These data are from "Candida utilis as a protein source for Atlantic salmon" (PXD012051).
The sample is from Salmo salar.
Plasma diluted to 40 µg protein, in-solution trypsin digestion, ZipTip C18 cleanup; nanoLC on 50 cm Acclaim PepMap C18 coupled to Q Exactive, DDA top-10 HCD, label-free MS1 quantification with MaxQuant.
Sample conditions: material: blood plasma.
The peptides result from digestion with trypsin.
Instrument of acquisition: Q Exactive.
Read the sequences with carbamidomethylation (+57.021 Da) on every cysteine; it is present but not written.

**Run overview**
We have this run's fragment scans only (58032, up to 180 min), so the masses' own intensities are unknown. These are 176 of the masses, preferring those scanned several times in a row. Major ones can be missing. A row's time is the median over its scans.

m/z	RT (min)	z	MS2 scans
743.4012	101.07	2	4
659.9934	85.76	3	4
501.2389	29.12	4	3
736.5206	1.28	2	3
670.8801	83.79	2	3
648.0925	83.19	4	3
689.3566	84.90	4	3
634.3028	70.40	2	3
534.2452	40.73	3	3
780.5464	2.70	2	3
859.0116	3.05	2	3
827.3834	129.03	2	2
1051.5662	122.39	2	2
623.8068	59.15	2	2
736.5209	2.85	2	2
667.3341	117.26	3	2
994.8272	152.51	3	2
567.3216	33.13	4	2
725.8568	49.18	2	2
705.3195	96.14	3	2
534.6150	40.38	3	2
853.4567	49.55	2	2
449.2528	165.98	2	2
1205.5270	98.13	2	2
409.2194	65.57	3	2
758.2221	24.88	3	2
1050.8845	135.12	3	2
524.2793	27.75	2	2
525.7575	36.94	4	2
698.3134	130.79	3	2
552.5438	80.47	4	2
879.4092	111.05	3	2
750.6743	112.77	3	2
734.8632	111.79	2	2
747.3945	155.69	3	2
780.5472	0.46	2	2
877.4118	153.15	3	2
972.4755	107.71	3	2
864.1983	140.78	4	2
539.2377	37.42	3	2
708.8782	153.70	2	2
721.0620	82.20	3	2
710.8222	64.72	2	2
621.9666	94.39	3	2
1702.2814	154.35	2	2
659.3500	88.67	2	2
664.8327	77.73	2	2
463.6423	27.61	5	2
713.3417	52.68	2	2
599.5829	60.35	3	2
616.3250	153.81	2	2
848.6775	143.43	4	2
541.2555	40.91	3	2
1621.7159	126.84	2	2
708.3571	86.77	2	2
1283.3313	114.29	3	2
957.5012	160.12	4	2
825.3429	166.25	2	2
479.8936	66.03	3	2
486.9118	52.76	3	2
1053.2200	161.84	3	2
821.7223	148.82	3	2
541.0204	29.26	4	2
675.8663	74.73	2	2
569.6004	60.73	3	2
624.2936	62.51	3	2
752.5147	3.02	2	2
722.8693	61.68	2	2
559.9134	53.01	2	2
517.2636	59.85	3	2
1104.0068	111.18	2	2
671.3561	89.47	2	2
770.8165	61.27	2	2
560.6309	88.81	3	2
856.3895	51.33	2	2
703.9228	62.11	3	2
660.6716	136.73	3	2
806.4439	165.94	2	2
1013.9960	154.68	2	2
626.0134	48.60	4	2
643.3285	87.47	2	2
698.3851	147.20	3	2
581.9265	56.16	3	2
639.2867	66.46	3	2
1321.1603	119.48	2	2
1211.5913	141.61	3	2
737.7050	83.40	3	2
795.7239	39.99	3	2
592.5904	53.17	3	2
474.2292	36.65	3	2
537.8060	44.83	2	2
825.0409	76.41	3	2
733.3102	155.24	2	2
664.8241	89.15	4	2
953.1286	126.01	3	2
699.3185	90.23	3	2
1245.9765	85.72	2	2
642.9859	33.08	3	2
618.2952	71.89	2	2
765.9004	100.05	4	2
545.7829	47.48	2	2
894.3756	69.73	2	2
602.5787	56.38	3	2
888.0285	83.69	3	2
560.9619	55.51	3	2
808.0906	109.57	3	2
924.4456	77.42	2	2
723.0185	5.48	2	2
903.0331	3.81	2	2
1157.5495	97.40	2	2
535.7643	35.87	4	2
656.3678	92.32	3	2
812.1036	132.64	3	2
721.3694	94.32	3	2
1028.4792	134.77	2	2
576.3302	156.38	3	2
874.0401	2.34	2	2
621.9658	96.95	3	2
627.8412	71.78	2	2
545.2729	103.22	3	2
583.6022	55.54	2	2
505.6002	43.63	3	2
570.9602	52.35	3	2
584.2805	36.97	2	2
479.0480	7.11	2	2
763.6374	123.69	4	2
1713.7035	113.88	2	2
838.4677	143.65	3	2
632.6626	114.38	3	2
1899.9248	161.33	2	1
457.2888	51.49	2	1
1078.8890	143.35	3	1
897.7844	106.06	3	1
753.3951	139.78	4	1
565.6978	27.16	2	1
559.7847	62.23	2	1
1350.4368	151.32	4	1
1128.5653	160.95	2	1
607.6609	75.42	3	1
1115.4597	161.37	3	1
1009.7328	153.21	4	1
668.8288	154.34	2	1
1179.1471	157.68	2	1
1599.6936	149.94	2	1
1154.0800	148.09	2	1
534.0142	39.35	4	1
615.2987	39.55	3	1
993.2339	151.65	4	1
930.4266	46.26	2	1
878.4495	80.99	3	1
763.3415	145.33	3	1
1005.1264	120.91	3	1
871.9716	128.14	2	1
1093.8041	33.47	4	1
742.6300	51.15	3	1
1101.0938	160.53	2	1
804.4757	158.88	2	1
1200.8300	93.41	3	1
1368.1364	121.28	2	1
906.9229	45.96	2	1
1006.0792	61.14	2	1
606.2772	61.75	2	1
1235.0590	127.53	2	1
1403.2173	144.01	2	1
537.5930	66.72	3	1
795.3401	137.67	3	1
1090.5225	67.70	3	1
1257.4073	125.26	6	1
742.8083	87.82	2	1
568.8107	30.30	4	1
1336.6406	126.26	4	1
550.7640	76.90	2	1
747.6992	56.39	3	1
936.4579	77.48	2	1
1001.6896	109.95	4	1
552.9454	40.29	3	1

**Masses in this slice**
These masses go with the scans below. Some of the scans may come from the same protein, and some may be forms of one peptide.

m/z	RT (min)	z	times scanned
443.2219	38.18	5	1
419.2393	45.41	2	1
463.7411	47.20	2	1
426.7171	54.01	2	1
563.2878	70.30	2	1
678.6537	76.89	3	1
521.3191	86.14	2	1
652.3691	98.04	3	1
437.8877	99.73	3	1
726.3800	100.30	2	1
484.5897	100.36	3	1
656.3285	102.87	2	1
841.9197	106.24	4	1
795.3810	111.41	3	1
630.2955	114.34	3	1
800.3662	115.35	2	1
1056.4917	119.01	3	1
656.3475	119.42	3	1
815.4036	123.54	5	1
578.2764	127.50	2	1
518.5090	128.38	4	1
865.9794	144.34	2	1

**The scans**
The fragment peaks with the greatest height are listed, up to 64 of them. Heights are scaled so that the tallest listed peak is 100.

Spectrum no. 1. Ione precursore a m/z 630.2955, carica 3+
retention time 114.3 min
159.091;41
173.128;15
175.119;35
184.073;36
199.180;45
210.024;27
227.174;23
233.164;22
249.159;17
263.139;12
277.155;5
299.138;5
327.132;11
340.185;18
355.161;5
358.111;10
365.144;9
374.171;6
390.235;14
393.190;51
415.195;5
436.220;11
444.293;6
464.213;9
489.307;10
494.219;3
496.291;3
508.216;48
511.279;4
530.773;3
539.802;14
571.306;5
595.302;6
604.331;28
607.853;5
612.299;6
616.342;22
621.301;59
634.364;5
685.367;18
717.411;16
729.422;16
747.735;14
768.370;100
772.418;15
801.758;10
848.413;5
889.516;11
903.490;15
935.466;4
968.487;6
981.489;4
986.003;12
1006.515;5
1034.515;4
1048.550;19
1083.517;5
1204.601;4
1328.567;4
Peptide: YSNVADGVDSIFIDSMR, firm
From: Clusterin (CLUS, C0H9Y2)
Annotation: 175.119 -> y1; 365.144 -> b3; 393.190 -> y3; 436.220 -> a4; 464.213 -> b4; 508.216 -> y4; 621.301 -> y5; 768.370 -> y6; 968.487 -> y8; 1083.517 -> y9

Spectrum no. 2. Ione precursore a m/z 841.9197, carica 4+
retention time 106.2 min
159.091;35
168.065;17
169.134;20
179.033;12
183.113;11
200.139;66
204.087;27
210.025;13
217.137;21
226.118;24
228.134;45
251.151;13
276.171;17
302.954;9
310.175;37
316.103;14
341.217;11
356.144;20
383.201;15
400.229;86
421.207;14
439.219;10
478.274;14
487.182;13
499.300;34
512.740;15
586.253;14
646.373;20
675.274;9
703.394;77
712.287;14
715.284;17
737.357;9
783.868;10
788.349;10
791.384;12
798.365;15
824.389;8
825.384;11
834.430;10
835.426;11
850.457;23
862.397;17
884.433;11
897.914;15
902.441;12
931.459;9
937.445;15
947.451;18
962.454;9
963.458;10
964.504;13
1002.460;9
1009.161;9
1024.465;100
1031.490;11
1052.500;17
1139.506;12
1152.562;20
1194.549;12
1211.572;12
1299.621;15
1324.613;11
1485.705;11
Peptide: NIIHGSDSLDSANKEIALWFKPEEMVEYK with an M+1 precursor, firm
From: Nucleoside diphosphate kinase (NDKA, B5XCJ8)
Annotation: 159.091 -> imm(W); 200.139 -> a2; 228.134 -> b2; 310.175 -> y2; 341.217 -> b3; 356.144 -> PEE internal; 421.207 -> y3-H2O; 439.219 -> y3; 478.274 -> b4; 487.182 -> PEEM internal; 512.740 -> y8 2+; 586.253 -> PEEMV internal; 737.357 -> b7; 791.384 -> b15 2+; 798.365 -> y6; 824.389 -> b8; 835.426 -> y13 2+; 931.459 -> b18-NH3 2+; 1024.465 -> y8; 1052.500 -> b10; 1152.562 -> y9; 1299.621 -> y10; 1324.613 -> b13; 1485.705 -> y11

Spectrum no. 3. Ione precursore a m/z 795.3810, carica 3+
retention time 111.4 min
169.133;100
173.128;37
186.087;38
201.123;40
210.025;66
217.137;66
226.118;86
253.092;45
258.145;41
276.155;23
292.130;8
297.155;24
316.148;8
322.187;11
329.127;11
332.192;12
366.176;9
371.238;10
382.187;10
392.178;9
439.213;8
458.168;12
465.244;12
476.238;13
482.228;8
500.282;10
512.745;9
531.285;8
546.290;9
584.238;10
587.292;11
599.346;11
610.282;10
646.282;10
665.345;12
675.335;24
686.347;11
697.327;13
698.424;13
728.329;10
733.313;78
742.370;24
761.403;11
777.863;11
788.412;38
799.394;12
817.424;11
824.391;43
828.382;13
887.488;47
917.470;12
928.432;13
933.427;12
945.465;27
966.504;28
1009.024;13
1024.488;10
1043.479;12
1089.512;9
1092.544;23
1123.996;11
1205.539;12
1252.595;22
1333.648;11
Peptide: no reliable match
Several fragments fit a peptide of similar m/z: WHLVEISSQGDFVVLEVDGQK, 3+, precursor 795.74. Ions: 332.192 -> y3; 546.290 -> y5; 665.345 -> b5; 675.335 -> y6; 788.412 -> y7; 887.488 -> y8; 1252.595 -> b11

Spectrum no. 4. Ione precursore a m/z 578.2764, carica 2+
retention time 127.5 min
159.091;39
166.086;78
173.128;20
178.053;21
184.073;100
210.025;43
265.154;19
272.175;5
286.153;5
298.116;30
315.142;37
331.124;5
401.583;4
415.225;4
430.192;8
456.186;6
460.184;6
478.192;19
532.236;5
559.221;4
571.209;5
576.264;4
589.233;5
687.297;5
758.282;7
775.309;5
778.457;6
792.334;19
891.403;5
Peptide: WQFNTDVVF, firm
From: Biotinidase (LOC106570600, A0A1S3M651)
Annotation: 159.091 -> imm(W); 166.086 -> y1; 265.154 -> y2; 298.116 -> b2-NH3; 315.142 -> b2; 331.124 -> NTD internal; 430.192 -> NTDV internal; 478.192 -> FNTD internal; 559.221 -> b4-NH3; 576.264 -> b4; 775.309 -> b6-NH3; 792.334 -> b6; 891.403 -> b7

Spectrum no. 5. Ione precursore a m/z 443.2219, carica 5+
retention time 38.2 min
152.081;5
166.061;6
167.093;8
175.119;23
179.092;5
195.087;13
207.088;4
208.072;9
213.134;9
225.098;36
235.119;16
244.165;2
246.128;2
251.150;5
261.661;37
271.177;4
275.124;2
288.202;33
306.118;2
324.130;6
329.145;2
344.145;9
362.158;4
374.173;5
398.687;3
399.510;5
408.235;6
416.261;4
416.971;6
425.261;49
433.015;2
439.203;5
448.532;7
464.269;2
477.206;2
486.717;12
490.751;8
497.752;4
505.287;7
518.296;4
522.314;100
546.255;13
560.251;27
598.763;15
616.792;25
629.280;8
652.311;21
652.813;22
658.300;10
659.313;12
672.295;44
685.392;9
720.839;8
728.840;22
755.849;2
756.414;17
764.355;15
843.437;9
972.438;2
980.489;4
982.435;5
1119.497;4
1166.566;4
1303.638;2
Peptide: unassigned

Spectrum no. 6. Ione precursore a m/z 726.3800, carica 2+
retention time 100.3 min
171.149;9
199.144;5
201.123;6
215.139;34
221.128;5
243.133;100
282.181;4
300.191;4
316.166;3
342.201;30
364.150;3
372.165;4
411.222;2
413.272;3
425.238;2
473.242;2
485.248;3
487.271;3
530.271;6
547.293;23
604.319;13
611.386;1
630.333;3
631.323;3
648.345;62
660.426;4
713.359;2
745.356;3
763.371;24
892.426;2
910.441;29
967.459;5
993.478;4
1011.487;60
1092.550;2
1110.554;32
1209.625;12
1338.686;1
Peptide: LEVVTFDTPFAGR, firm
From: Biotinidase (LOC106570600, A0A1S3M651)
Annotation: 171.149 -> VV-CO internal; 199.144 -> VV internal; 201.123 -> VT internal; 215.139 -> a2; 243.133 -> b2; 282.181 -> VVT-H2O internal; 300.191 -> VVT internal; 316.166 -> y6-NH3 2+; 342.201 -> b3; 364.150 -> TFD internal; 530.271 -> y5-NH3; 547.293 -> y5; 630.333 -> y6-H2O; 631.323 -> y6-NH3; 648.345 -> y6; 745.356 -> y7-H2O; 763.371 -> y7; 892.426 -> y8-H2O; 910.441 -> y8; 993.478 -> y9-H2O; 1011.487 -> y9; 1092.550 -> y10-H2O; 1110.554 -> y10; 1209.625 -> y11

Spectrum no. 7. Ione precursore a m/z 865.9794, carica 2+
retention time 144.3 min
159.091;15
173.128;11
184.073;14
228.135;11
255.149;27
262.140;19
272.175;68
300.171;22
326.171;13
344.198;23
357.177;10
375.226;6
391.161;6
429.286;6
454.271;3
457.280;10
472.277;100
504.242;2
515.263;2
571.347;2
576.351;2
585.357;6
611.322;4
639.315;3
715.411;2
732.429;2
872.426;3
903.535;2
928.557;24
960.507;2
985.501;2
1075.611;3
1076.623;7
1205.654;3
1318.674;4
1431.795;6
Peptide: WILNEFPVFIPLDK, firm
From: a variant or close relative of Contactin-1a (LOC106573085, A0A1S3MJI2)
Annotation: 159.091 -> imm(W); 228.135 -> LN internal; 262.140 -> y2; 272.175 -> a2; 300.171 -> b2; 326.171 -> PLD internal; 344.198 -> FPV internal; 357.177 -> LNE internal; 375.226 -> y3; 391.161 -> NEF internal; 454.271 -> y4-H2O; 457.280 -> PVFI internal; 472.277 -> y4; 504.242 -> LNEF internal; 585.357 -> y5; 639.315 -> b5-NH3; 715.411 -> y6-NH3; 732.429 -> y6; 928.557 -> y8; 1075.611 -> y9; 1431.795 -> y12

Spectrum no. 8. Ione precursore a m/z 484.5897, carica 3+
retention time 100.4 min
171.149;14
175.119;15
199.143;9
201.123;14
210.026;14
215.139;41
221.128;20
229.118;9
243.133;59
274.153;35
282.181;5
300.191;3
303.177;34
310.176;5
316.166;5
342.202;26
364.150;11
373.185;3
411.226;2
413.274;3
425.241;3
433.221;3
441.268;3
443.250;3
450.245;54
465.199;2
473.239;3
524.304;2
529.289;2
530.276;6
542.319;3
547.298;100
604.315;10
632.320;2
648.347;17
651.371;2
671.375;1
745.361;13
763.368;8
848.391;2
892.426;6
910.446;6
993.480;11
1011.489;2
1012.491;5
Same neutral mass as scan 6, at another charge and at about the same time. The peaks in common include that scan's b2, b3, y5, y6, y7, y8 and y9.
Peptide: LEVVTFDTPFAGR, firm
From: Biotinidase (LOC106570600, A0A1S3M651)
Annotation: 171.149 -> VV-CO internal; 175.119 -> y1; 199.143 -> VV internal; 201.123 -> VT internal; 215.139 -> a2; 229.118 -> EV internal; 243.133 -> b2; 274.153 -> y5 2+; 282.181 -> VVT-H2O internal; 300.191 -> VVT internal; 303.177 -> y3; 316.166 -> y6-NH3 2+; 342.202 -> b3; 364.150 -> TFD internal; 373.185 -> y7-H2O 2+; 413.274 -> a4; 433.221 -> y4-NH3; 441.268 -> b4; 450.245 -> y4; 465.199 -> TFDT internal; 524.304 -> b5-H2O; 530.276 -> y5-NH3; 542.319 -> b5; 547.298 -> y5; 648.347 -> y6; 671.375 -> b6-H2O; 745.361 -> y7-H2O; 763.368 -> y7; 892.426 -> y8-H2O; 910.446 -> y8; 993.480 -> y9-H2O; 1011.489 -> y9

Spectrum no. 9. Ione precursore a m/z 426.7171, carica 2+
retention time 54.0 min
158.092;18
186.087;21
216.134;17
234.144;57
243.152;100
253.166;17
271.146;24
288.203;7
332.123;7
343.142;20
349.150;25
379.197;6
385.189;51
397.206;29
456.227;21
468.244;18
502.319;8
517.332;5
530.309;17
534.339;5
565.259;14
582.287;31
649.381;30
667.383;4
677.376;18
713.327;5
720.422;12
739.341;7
Peptide: QAAGGAYSK, good
From: Down syndrome cell adhesion molecule-like protein 1 homolog isoform X1 (LOC106612398, A0ABM3FAJ2)
Annotation: 186.087 -> AGG internal; 216.134 -> y2-H2O; 234.144 -> y2; 349.150 -> GGAY internal; 379.197 -> y3-H2O; 397.206 -> y3; 468.244 -> y4; 565.259 -> y6-NH3; 582.287 -> y6

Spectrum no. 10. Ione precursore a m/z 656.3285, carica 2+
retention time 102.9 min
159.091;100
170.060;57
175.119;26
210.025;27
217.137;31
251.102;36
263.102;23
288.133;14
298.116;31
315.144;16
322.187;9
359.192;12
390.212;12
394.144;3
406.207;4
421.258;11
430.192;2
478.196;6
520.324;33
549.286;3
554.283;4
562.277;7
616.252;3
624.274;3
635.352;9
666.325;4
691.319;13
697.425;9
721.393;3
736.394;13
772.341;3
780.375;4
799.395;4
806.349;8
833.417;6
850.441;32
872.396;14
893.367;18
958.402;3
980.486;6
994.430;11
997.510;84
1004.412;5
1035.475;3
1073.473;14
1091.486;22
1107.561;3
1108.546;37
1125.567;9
Against scan 4, this peptide measures about 156.10 Da heavier. Shared peaks include that scan's b2. Moved by the same mass: scan 4's y1 to 322.187 (y2 here), y2 to 421.258 (y3 here).
Peptide: WQFNTDVVFR, firm
From: Biotinidase (LOC106570600, A0A1S3M651)
Annotation: 159.091 -> imm(W); 175.119 -> y1; 298.116 -> b2-NH3; 315.144 -> b2; 322.187 -> y2; 421.258 -> y3; 430.192 -> NTDV internal; 478.196 -> FNTD internal; 520.324 -> y4; 554.283 -> y9-H2O 2+; 635.352 -> y5; 736.394 -> y6; 833.417 -> y7-NH3; 850.441 -> y7; 980.486 -> y8-NH3; 997.510 -> y8; 1107.561 -> y9-H2O; 1108.546 -> y9-NH3; 1125.567 -> y9

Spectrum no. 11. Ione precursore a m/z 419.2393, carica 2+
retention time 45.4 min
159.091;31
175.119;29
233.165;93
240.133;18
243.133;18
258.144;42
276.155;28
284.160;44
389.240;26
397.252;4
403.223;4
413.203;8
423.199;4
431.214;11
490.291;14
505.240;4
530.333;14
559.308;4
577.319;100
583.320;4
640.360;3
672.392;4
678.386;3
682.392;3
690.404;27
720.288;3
Peptide: FLSTLEK, firm
From: Clusterin (CLUS, C0H9Y2)
Annotation: 233.165 -> a2; 243.133 -> LE internal; 258.144 -> y2-H2O; 276.155 -> y2; 389.240 -> y3; 431.214 -> STLE internal; 490.291 -> y4; 559.308 -> y5-H2O; 577.319 -> y5; 672.392 -> y6-H2O; 690.404 -> y6

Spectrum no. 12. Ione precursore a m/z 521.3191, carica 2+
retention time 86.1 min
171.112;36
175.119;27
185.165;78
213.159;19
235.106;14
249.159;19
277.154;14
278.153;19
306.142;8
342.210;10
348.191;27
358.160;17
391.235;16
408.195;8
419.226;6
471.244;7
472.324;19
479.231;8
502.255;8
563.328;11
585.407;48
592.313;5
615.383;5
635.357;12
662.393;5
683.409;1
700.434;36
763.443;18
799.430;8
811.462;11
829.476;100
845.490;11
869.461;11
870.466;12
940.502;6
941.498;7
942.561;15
Peptide: VLDELLLAR, fair or VLEDLLLAR, speculative
These differ by one swap of neighbours.
Annotation for the first candidate: 175.119 -> y1; 185.165 -> a2; 213.159 -> b2; 342.210 -> y3-NH3; 358.160 -> LDE internal; 471.244 -> LDEL internal; 472.324 -> y4; 585.407 -> y5; 811.462 -> y7-H2O; 829.476 -> y7; 942.561 -> y8

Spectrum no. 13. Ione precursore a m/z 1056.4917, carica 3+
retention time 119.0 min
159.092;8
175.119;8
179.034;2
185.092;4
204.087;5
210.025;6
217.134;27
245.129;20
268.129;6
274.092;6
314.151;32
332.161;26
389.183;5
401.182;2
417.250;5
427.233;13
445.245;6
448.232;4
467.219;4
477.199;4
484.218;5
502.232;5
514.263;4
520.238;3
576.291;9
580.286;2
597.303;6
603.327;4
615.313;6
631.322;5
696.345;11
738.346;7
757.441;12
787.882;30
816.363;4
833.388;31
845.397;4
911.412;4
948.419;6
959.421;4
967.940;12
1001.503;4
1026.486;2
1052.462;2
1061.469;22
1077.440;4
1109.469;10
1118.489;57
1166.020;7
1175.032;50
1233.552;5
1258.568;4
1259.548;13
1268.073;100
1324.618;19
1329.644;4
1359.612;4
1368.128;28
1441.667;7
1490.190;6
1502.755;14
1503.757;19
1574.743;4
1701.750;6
Peptide: TSPFSIWIN[Deamidated]GENMDVLEREDQEQSWR, speculative or TSPFSIWINGEN[Deamidated]MDVLEREDQEQSWR, speculative
Too few site-determining ions to place the modification firmly.
From: Clusterin (CLUS, C0H9Y2), if the peptide is right
Annotation for the first candidate: 159.092 -> imm(W); 175.119 -> y1; 185.092 -> SP internal; 217.134 -> PF-CO internal; 245.129 -> PF internal; 268.129 -> b3-H2O; 314.151 -> SPF-H2O internal; 332.161 -> SPF internal; 401.182 -> RED internal; 445.245 -> PFSI internal; 448.232 -> y3; 502.232 -> b5-H2O; 520.238 -> b5; 576.291 -> y4; 615.313 -> b6-H2O; 631.322 -> PFSIW internal; 738.346 -> y11 2+; 787.882 -> y12 2+; 816.363 -> y6-NH3; 833.388 -> y6; 845.397 -> y13 2+; 948.419 -> y7; 959.421 -> y15-NH3 2+; 967.940 -> y15 2+; 1052.462 -> y17-NH3 2+; 1077.440 -> y8; 1109.469 -> y18-H2O 2+; 1118.489 -> y18 2+; 1166.020 -> y19-H2O 2+; 1175.032 -> y19 2+; 1233.552 -> y9; 1259.548 -> y20-NH3 2+; 1268.073 -> y20 2+; 1324.618 -> y21 2+; 1359.612 -> y22-NH3 2+; 1368.128 -> y22 2+; 1441.667 -> y23 2+; 1490.190 -> y24 2+; 1574.743 -> y12

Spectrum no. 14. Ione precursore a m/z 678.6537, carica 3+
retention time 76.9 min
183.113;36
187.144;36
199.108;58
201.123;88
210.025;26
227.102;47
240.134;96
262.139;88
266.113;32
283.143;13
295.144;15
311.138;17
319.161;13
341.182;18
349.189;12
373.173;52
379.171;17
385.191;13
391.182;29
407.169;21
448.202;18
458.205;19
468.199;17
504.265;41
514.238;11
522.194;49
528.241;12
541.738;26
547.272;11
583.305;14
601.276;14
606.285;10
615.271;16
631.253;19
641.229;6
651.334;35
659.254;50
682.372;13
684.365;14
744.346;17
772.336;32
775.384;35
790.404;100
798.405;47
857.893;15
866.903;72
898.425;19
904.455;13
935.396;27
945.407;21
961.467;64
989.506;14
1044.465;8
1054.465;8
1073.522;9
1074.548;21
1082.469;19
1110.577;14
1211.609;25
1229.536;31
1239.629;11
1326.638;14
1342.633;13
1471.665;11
Peptide: unidentified

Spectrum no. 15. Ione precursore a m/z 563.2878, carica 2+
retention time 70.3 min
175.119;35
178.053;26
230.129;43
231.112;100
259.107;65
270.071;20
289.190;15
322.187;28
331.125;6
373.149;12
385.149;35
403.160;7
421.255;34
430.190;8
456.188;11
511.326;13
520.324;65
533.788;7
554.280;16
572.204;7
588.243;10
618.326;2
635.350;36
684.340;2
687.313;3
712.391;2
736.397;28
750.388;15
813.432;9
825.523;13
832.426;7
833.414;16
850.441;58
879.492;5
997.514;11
Against scan 10, this peptide measures about 186.08 Da lighter. Recurring here: scan 10's y1, y2, y3, y4, y5, y6, y7 and y8.
Peptide: QFNTDVVFR, firm
From: Biotinidase (LOC106570600, A0A1S3M651)
Annotation: 175.119 -> y1; 259.107 -> b2-NH3; 322.187 -> y2; 331.125 -> NTD internal; 373.149 -> b3-NH3; 421.255 -> y3; 430.190 -> NTDV internal; 520.324 -> y4; 554.280 -> precursor-H2O 2+; 588.243 -> b5-H2O; 618.326 -> y5-NH3; 635.350 -> y5; 687.313 -> b6-H2O; 736.397 -> y6; 832.426 -> y7-H2O; 833.414 -> y7-NH3; 850.441 -> y7; 997.514 -> y8

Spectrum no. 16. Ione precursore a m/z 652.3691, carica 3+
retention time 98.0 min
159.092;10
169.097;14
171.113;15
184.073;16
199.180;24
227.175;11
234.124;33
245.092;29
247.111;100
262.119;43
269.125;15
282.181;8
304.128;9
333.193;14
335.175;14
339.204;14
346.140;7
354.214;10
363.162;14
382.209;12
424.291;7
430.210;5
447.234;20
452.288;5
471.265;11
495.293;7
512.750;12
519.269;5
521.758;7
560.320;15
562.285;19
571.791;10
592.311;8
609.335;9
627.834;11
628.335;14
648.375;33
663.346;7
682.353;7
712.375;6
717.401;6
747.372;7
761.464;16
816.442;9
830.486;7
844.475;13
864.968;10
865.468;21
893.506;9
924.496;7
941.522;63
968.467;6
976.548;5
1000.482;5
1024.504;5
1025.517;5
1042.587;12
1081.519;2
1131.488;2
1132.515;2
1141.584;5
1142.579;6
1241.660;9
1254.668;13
Peptide: LLPPSKDDLSQISLLGMK, good
From: Clusterin (CLUS, C0H9Y2)
Annotation: 199.180 -> a2; 227.175 -> b2; 335.175 -> y3; 648.375 -> y6; 761.464 -> y7; 816.442 -> y15 2+; 864.968 -> y16 2+; 865.468 -> y16 2+ iso1; 976.548 -> y9

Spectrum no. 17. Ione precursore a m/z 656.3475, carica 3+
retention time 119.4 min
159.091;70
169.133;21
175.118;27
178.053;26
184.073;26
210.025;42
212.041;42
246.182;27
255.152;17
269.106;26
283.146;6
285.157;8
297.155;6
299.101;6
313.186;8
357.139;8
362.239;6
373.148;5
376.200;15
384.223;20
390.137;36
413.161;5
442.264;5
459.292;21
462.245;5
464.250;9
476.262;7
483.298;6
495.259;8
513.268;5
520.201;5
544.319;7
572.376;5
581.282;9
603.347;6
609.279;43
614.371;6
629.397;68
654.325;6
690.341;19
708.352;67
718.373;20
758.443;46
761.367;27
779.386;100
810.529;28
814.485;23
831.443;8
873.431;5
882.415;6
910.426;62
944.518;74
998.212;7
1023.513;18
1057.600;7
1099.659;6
Peptide: MHSGPVVAMIWEGLNVVK, firm
From: Nucleoside diphosphate kinase (NDKA, B5XCJ8)
Annotation: 159.091 -> imm(W); 246.182 -> y2; 269.106 -> b2; 285.157 -> GLN internal; 313.186 -> NVV internal; 373.148 -> WEG internal; 384.223 -> GLNV internal; 413.161 -> b4; 442.264 -> y4-NH3; 459.292 -> y4; 464.250 -> y8-NH3 2+; 572.376 -> y5; 581.282 -> a6; 609.279 -> b6; 629.397 -> y6; 690.341 -> b7-H2O; 708.352 -> b7; 758.443 -> y7; 761.367 -> b8-H2O; 779.386 -> b8; 910.426 -> b9; 944.518 -> y8; 1023.513 -> b10; 1057.600 -> y9

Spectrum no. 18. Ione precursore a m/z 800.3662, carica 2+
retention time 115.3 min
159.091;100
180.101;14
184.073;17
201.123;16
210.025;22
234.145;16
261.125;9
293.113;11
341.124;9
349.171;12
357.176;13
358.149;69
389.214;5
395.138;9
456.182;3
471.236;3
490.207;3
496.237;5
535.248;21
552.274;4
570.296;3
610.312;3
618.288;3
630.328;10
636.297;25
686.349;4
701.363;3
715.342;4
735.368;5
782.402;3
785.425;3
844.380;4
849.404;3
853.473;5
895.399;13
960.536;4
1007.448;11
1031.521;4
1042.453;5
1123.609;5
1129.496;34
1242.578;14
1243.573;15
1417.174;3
Peptide: NGWISFCVTWDSK, firm
From: Pentraxin family member (CRP, B5X672)
Annotation: 159.091 -> imm(W); 201.123 -> IS internal; 234.145 -> y2; 341.124 -> b3-NH3; 349.171 -> y3; 358.149 -> b3; 395.138 -> SFC internal; 471.236 -> b4; 535.248 -> y4; 618.288 -> y5-H2O; 636.297 -> y5; 735.368 -> y6; 895.399 -> y7; 1042.453 -> y8; 1129.496 -> y9; 1242.578 -> y10; 1243.573 -> y10 iso1

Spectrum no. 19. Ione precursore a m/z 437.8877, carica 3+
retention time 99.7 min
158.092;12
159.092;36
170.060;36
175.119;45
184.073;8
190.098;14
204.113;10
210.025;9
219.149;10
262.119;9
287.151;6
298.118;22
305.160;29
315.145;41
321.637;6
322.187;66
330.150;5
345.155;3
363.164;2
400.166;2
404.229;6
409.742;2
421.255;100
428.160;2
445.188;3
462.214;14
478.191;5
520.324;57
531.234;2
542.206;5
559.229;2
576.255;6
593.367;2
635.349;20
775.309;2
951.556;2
The same neutral mass as scan 10, in a different charge state, but 3 min earlier. The peaks in common include scan 10's b2, y1, y2, y3, y4 and y5.
Peptide: WQFNTDVVFR, firm
From: Biotinidase (LOC106570600, A0A1S3M651)
Annotation: 158.092 -> y1-NH3; 159.092 -> imm(W); 175.119 -> y1; 262.119 -> FN internal; 287.151 -> a2; 298.118 -> b2-NH3; 305.160 -> y2-NH3; 315.145 -> b2; 322.187 -> y2; 345.155 -> FNT-H2O internal; 363.164 -> FNT internal; 404.229 -> y3-NH3; 421.255 -> y3; 445.188 -> b3-NH3; 462.214 -> b3; 478.191 -> FNTD internal; 520.324 -> y4; 559.229 -> b4-NH3; 576.255 -> b4; 635.349 -> y5; 775.309 -> b6-NH3

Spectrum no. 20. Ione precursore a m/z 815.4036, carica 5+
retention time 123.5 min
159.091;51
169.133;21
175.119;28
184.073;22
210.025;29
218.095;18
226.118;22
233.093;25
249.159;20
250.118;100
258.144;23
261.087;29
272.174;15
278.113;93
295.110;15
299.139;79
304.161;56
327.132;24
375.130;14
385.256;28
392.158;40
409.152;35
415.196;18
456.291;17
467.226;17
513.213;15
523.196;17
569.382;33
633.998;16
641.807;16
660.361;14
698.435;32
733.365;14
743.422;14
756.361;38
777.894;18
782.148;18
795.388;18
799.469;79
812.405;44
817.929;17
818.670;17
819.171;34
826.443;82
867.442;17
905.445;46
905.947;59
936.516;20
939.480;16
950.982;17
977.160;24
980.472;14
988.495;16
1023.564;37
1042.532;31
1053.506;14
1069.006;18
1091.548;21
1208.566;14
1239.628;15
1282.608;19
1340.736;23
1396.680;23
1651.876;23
Peptide: NYNMYIFPVHWQFGQLDQHPVDGFLSHTELAPLR with an M+3 precursor, tentative or NYNMYIFPVHWQFGQ[Deamidated]LDQHPVDGFLSHTELAPLR with an M+2 precursor, speculative or NYNMYIFPVHWQFGQLDQ[Deamidated]HPVDGFLSHTELAPLR with an M+2 precursor, speculative
The extra dalton could be deamidation or an isotope peak.
From: SPARC (sparc, B5DGF9)
Annotation for the first candidate: 159.091 -> imm(W); 175.119 -> y1; 250.118 -> a2; 261.087 -> b2-NH3; 278.113 -> b2; 295.110 -> MY internal; 375.130 -> b3-NH3; 385.256 -> y3; 392.158 -> b3; 409.152 -> YNM internal; 456.291 -> y4; 523.196 -> b4; 569.382 -> y5; 795.388 -> PVHWQF internal; 799.469 -> y7; 817.929 -> y15-NH3 2+; 826.443 -> y15 2+; 936.516 -> y8; 1023.564 -> y9; 1340.736 -> y12; 1651.876 -> y15

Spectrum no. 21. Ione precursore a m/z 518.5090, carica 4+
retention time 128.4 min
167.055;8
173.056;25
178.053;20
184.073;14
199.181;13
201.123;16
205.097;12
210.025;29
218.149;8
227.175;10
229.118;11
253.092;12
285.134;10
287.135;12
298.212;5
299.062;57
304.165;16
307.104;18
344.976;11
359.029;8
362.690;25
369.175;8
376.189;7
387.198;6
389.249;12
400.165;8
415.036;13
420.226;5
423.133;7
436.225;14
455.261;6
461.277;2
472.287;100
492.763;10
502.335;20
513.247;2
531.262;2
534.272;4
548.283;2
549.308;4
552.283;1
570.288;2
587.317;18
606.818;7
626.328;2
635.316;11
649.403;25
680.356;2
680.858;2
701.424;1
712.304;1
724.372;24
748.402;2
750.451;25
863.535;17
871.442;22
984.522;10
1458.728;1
Peptide: FGVFTCFDILFHDPTVR, firm
From: Biotinidase (LOC106570600, A0A1S3M651)
Annotation: 205.097 -> b2; 304.165 -> b3; 362.690 -> y6 2+; 376.189 -> FDI internal; 423.133 -> CFD internal; 436.225 -> y7 2+; 455.261 -> y4-NH3; 472.287 -> y4; 492.763 -> y8 2+; 513.247 -> LFHD internal; 534.272 -> b5-H2O; 549.308 -> y9 2+; 552.283 -> b5; 570.288 -> y5-NH3; 587.317 -> y5; 606.818 -> y10 2+; 680.356 -> y11 2+; 680.858 -> y11 2+ iso1; 712.304 -> b6; 724.372 -> y6; 871.442 -> y7; 984.522 -> y8

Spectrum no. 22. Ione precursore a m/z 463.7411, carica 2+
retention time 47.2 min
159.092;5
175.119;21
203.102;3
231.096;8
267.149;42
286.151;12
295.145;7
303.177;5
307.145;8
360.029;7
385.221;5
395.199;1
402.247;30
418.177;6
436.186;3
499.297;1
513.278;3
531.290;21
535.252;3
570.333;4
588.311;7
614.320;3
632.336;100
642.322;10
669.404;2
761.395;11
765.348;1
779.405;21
Peptide: FFTEVQR, firm
From: Pentraxin family member (CRP, B5X672)
Annotation: 175.119 -> y1; 203.102 -> TE-CO internal; 231.096 -> TE internal; 267.149 -> a2; 286.151 -> y2-NH3; 295.145 -> b2; 303.177 -> y2; 385.221 -> y3-NH3; 402.247 -> y3; 513.278 -> y4-H2O; 531.290 -> y4; 632.336 -> y5; 761.395 -> y6-H2O; 779.405 -> y6

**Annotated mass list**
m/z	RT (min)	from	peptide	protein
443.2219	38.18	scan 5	unassigned	-
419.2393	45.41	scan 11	FLSTLEK	CLUS
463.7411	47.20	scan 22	FFTEVQR	CRP
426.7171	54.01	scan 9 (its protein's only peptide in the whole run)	QAAGGAYSK	Down syndrome cell adhesion molecule-like protein 1 homolog isoform X1 (A0ABM3FAJ2) (rests on one peptide)
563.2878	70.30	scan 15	QFNTDVVFR	Biotinidase (A0A1S3M651)
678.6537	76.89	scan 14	unassigned	-
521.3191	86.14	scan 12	VLDELLLAR (uncertain)	-
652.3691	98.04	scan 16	LLPPSKDDLSQISLLGMK	CLUS
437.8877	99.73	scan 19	WQFNTDVVFR	Biotinidase (A0A1S3M651)
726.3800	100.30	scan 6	LEVVTFDTPFAGR	Biotinidase (A0A1S3M651)
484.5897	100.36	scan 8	LEVVTFDTPFAGR	Biotinidase (A0A1S3M651)
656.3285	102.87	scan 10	WQFNTDVVFR	Biotinidase (A0A1S3M651)
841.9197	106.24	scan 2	NIIHGSDSLDSANKEIALWFKPEEMVEYK with an M+1 precursor	NDKA
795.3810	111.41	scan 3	unassigned	-
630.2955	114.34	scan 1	YSNVADGVDSIFIDSMR	CLUS
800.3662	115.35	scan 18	NGWISFCVTWDSK	CRP
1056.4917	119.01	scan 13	TSPFSIWIN[Deamidated]GENMDVLEREDQEQSWR (only a guess)	CLUS, if the peptide is right
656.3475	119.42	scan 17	MHSGPVVAMIWEGLNVVK	NDKA
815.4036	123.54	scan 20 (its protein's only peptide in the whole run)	NYNMYIFPVHWQFGQLDQHPVDGFLSHTELAPLR with an M+3 precursor (uncertain)	sparc (rests on one peptide)
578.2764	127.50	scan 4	WQFNTDVVF	Biotinidase (A0A1S3M651)
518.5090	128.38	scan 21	FGVFTCFDILFHDPTVR	Biotinidase (A0A1S3M651)
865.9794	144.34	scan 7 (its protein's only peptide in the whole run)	WILNEFPVFIPLDK	a variant or close relative of Contactin-1a (A0A1S3MJI2) (rests on one peptide)

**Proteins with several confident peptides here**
- Scans 1, 11 and 16: 3 peptides of Clusterin (CLUS, C0H9Y2). These scans cover residues 21-38, 68-74 and 178-194 of its 468 residues. Scan 13 may belong here too.
- Scans 2 and 17: 2 peptides of Nucleoside diphosphate kinase (NDKA, B5XCJ8). These scans cover residues 68-85 and 115-143 of its 152 residues.
- Scans 4, 6, 8, 10, 15, 19 and 21: 5 peptides of Biotinidase (LOC106570600, A0A1S3M651). These scans cover residues 172-181 and 207-236 of its 612 residues.
- Scans 18 and 22: 2 peptides of Pentraxin family member (CRP, B5X672). These scans cover residues 63-69 and 114-126 of its 231 residues.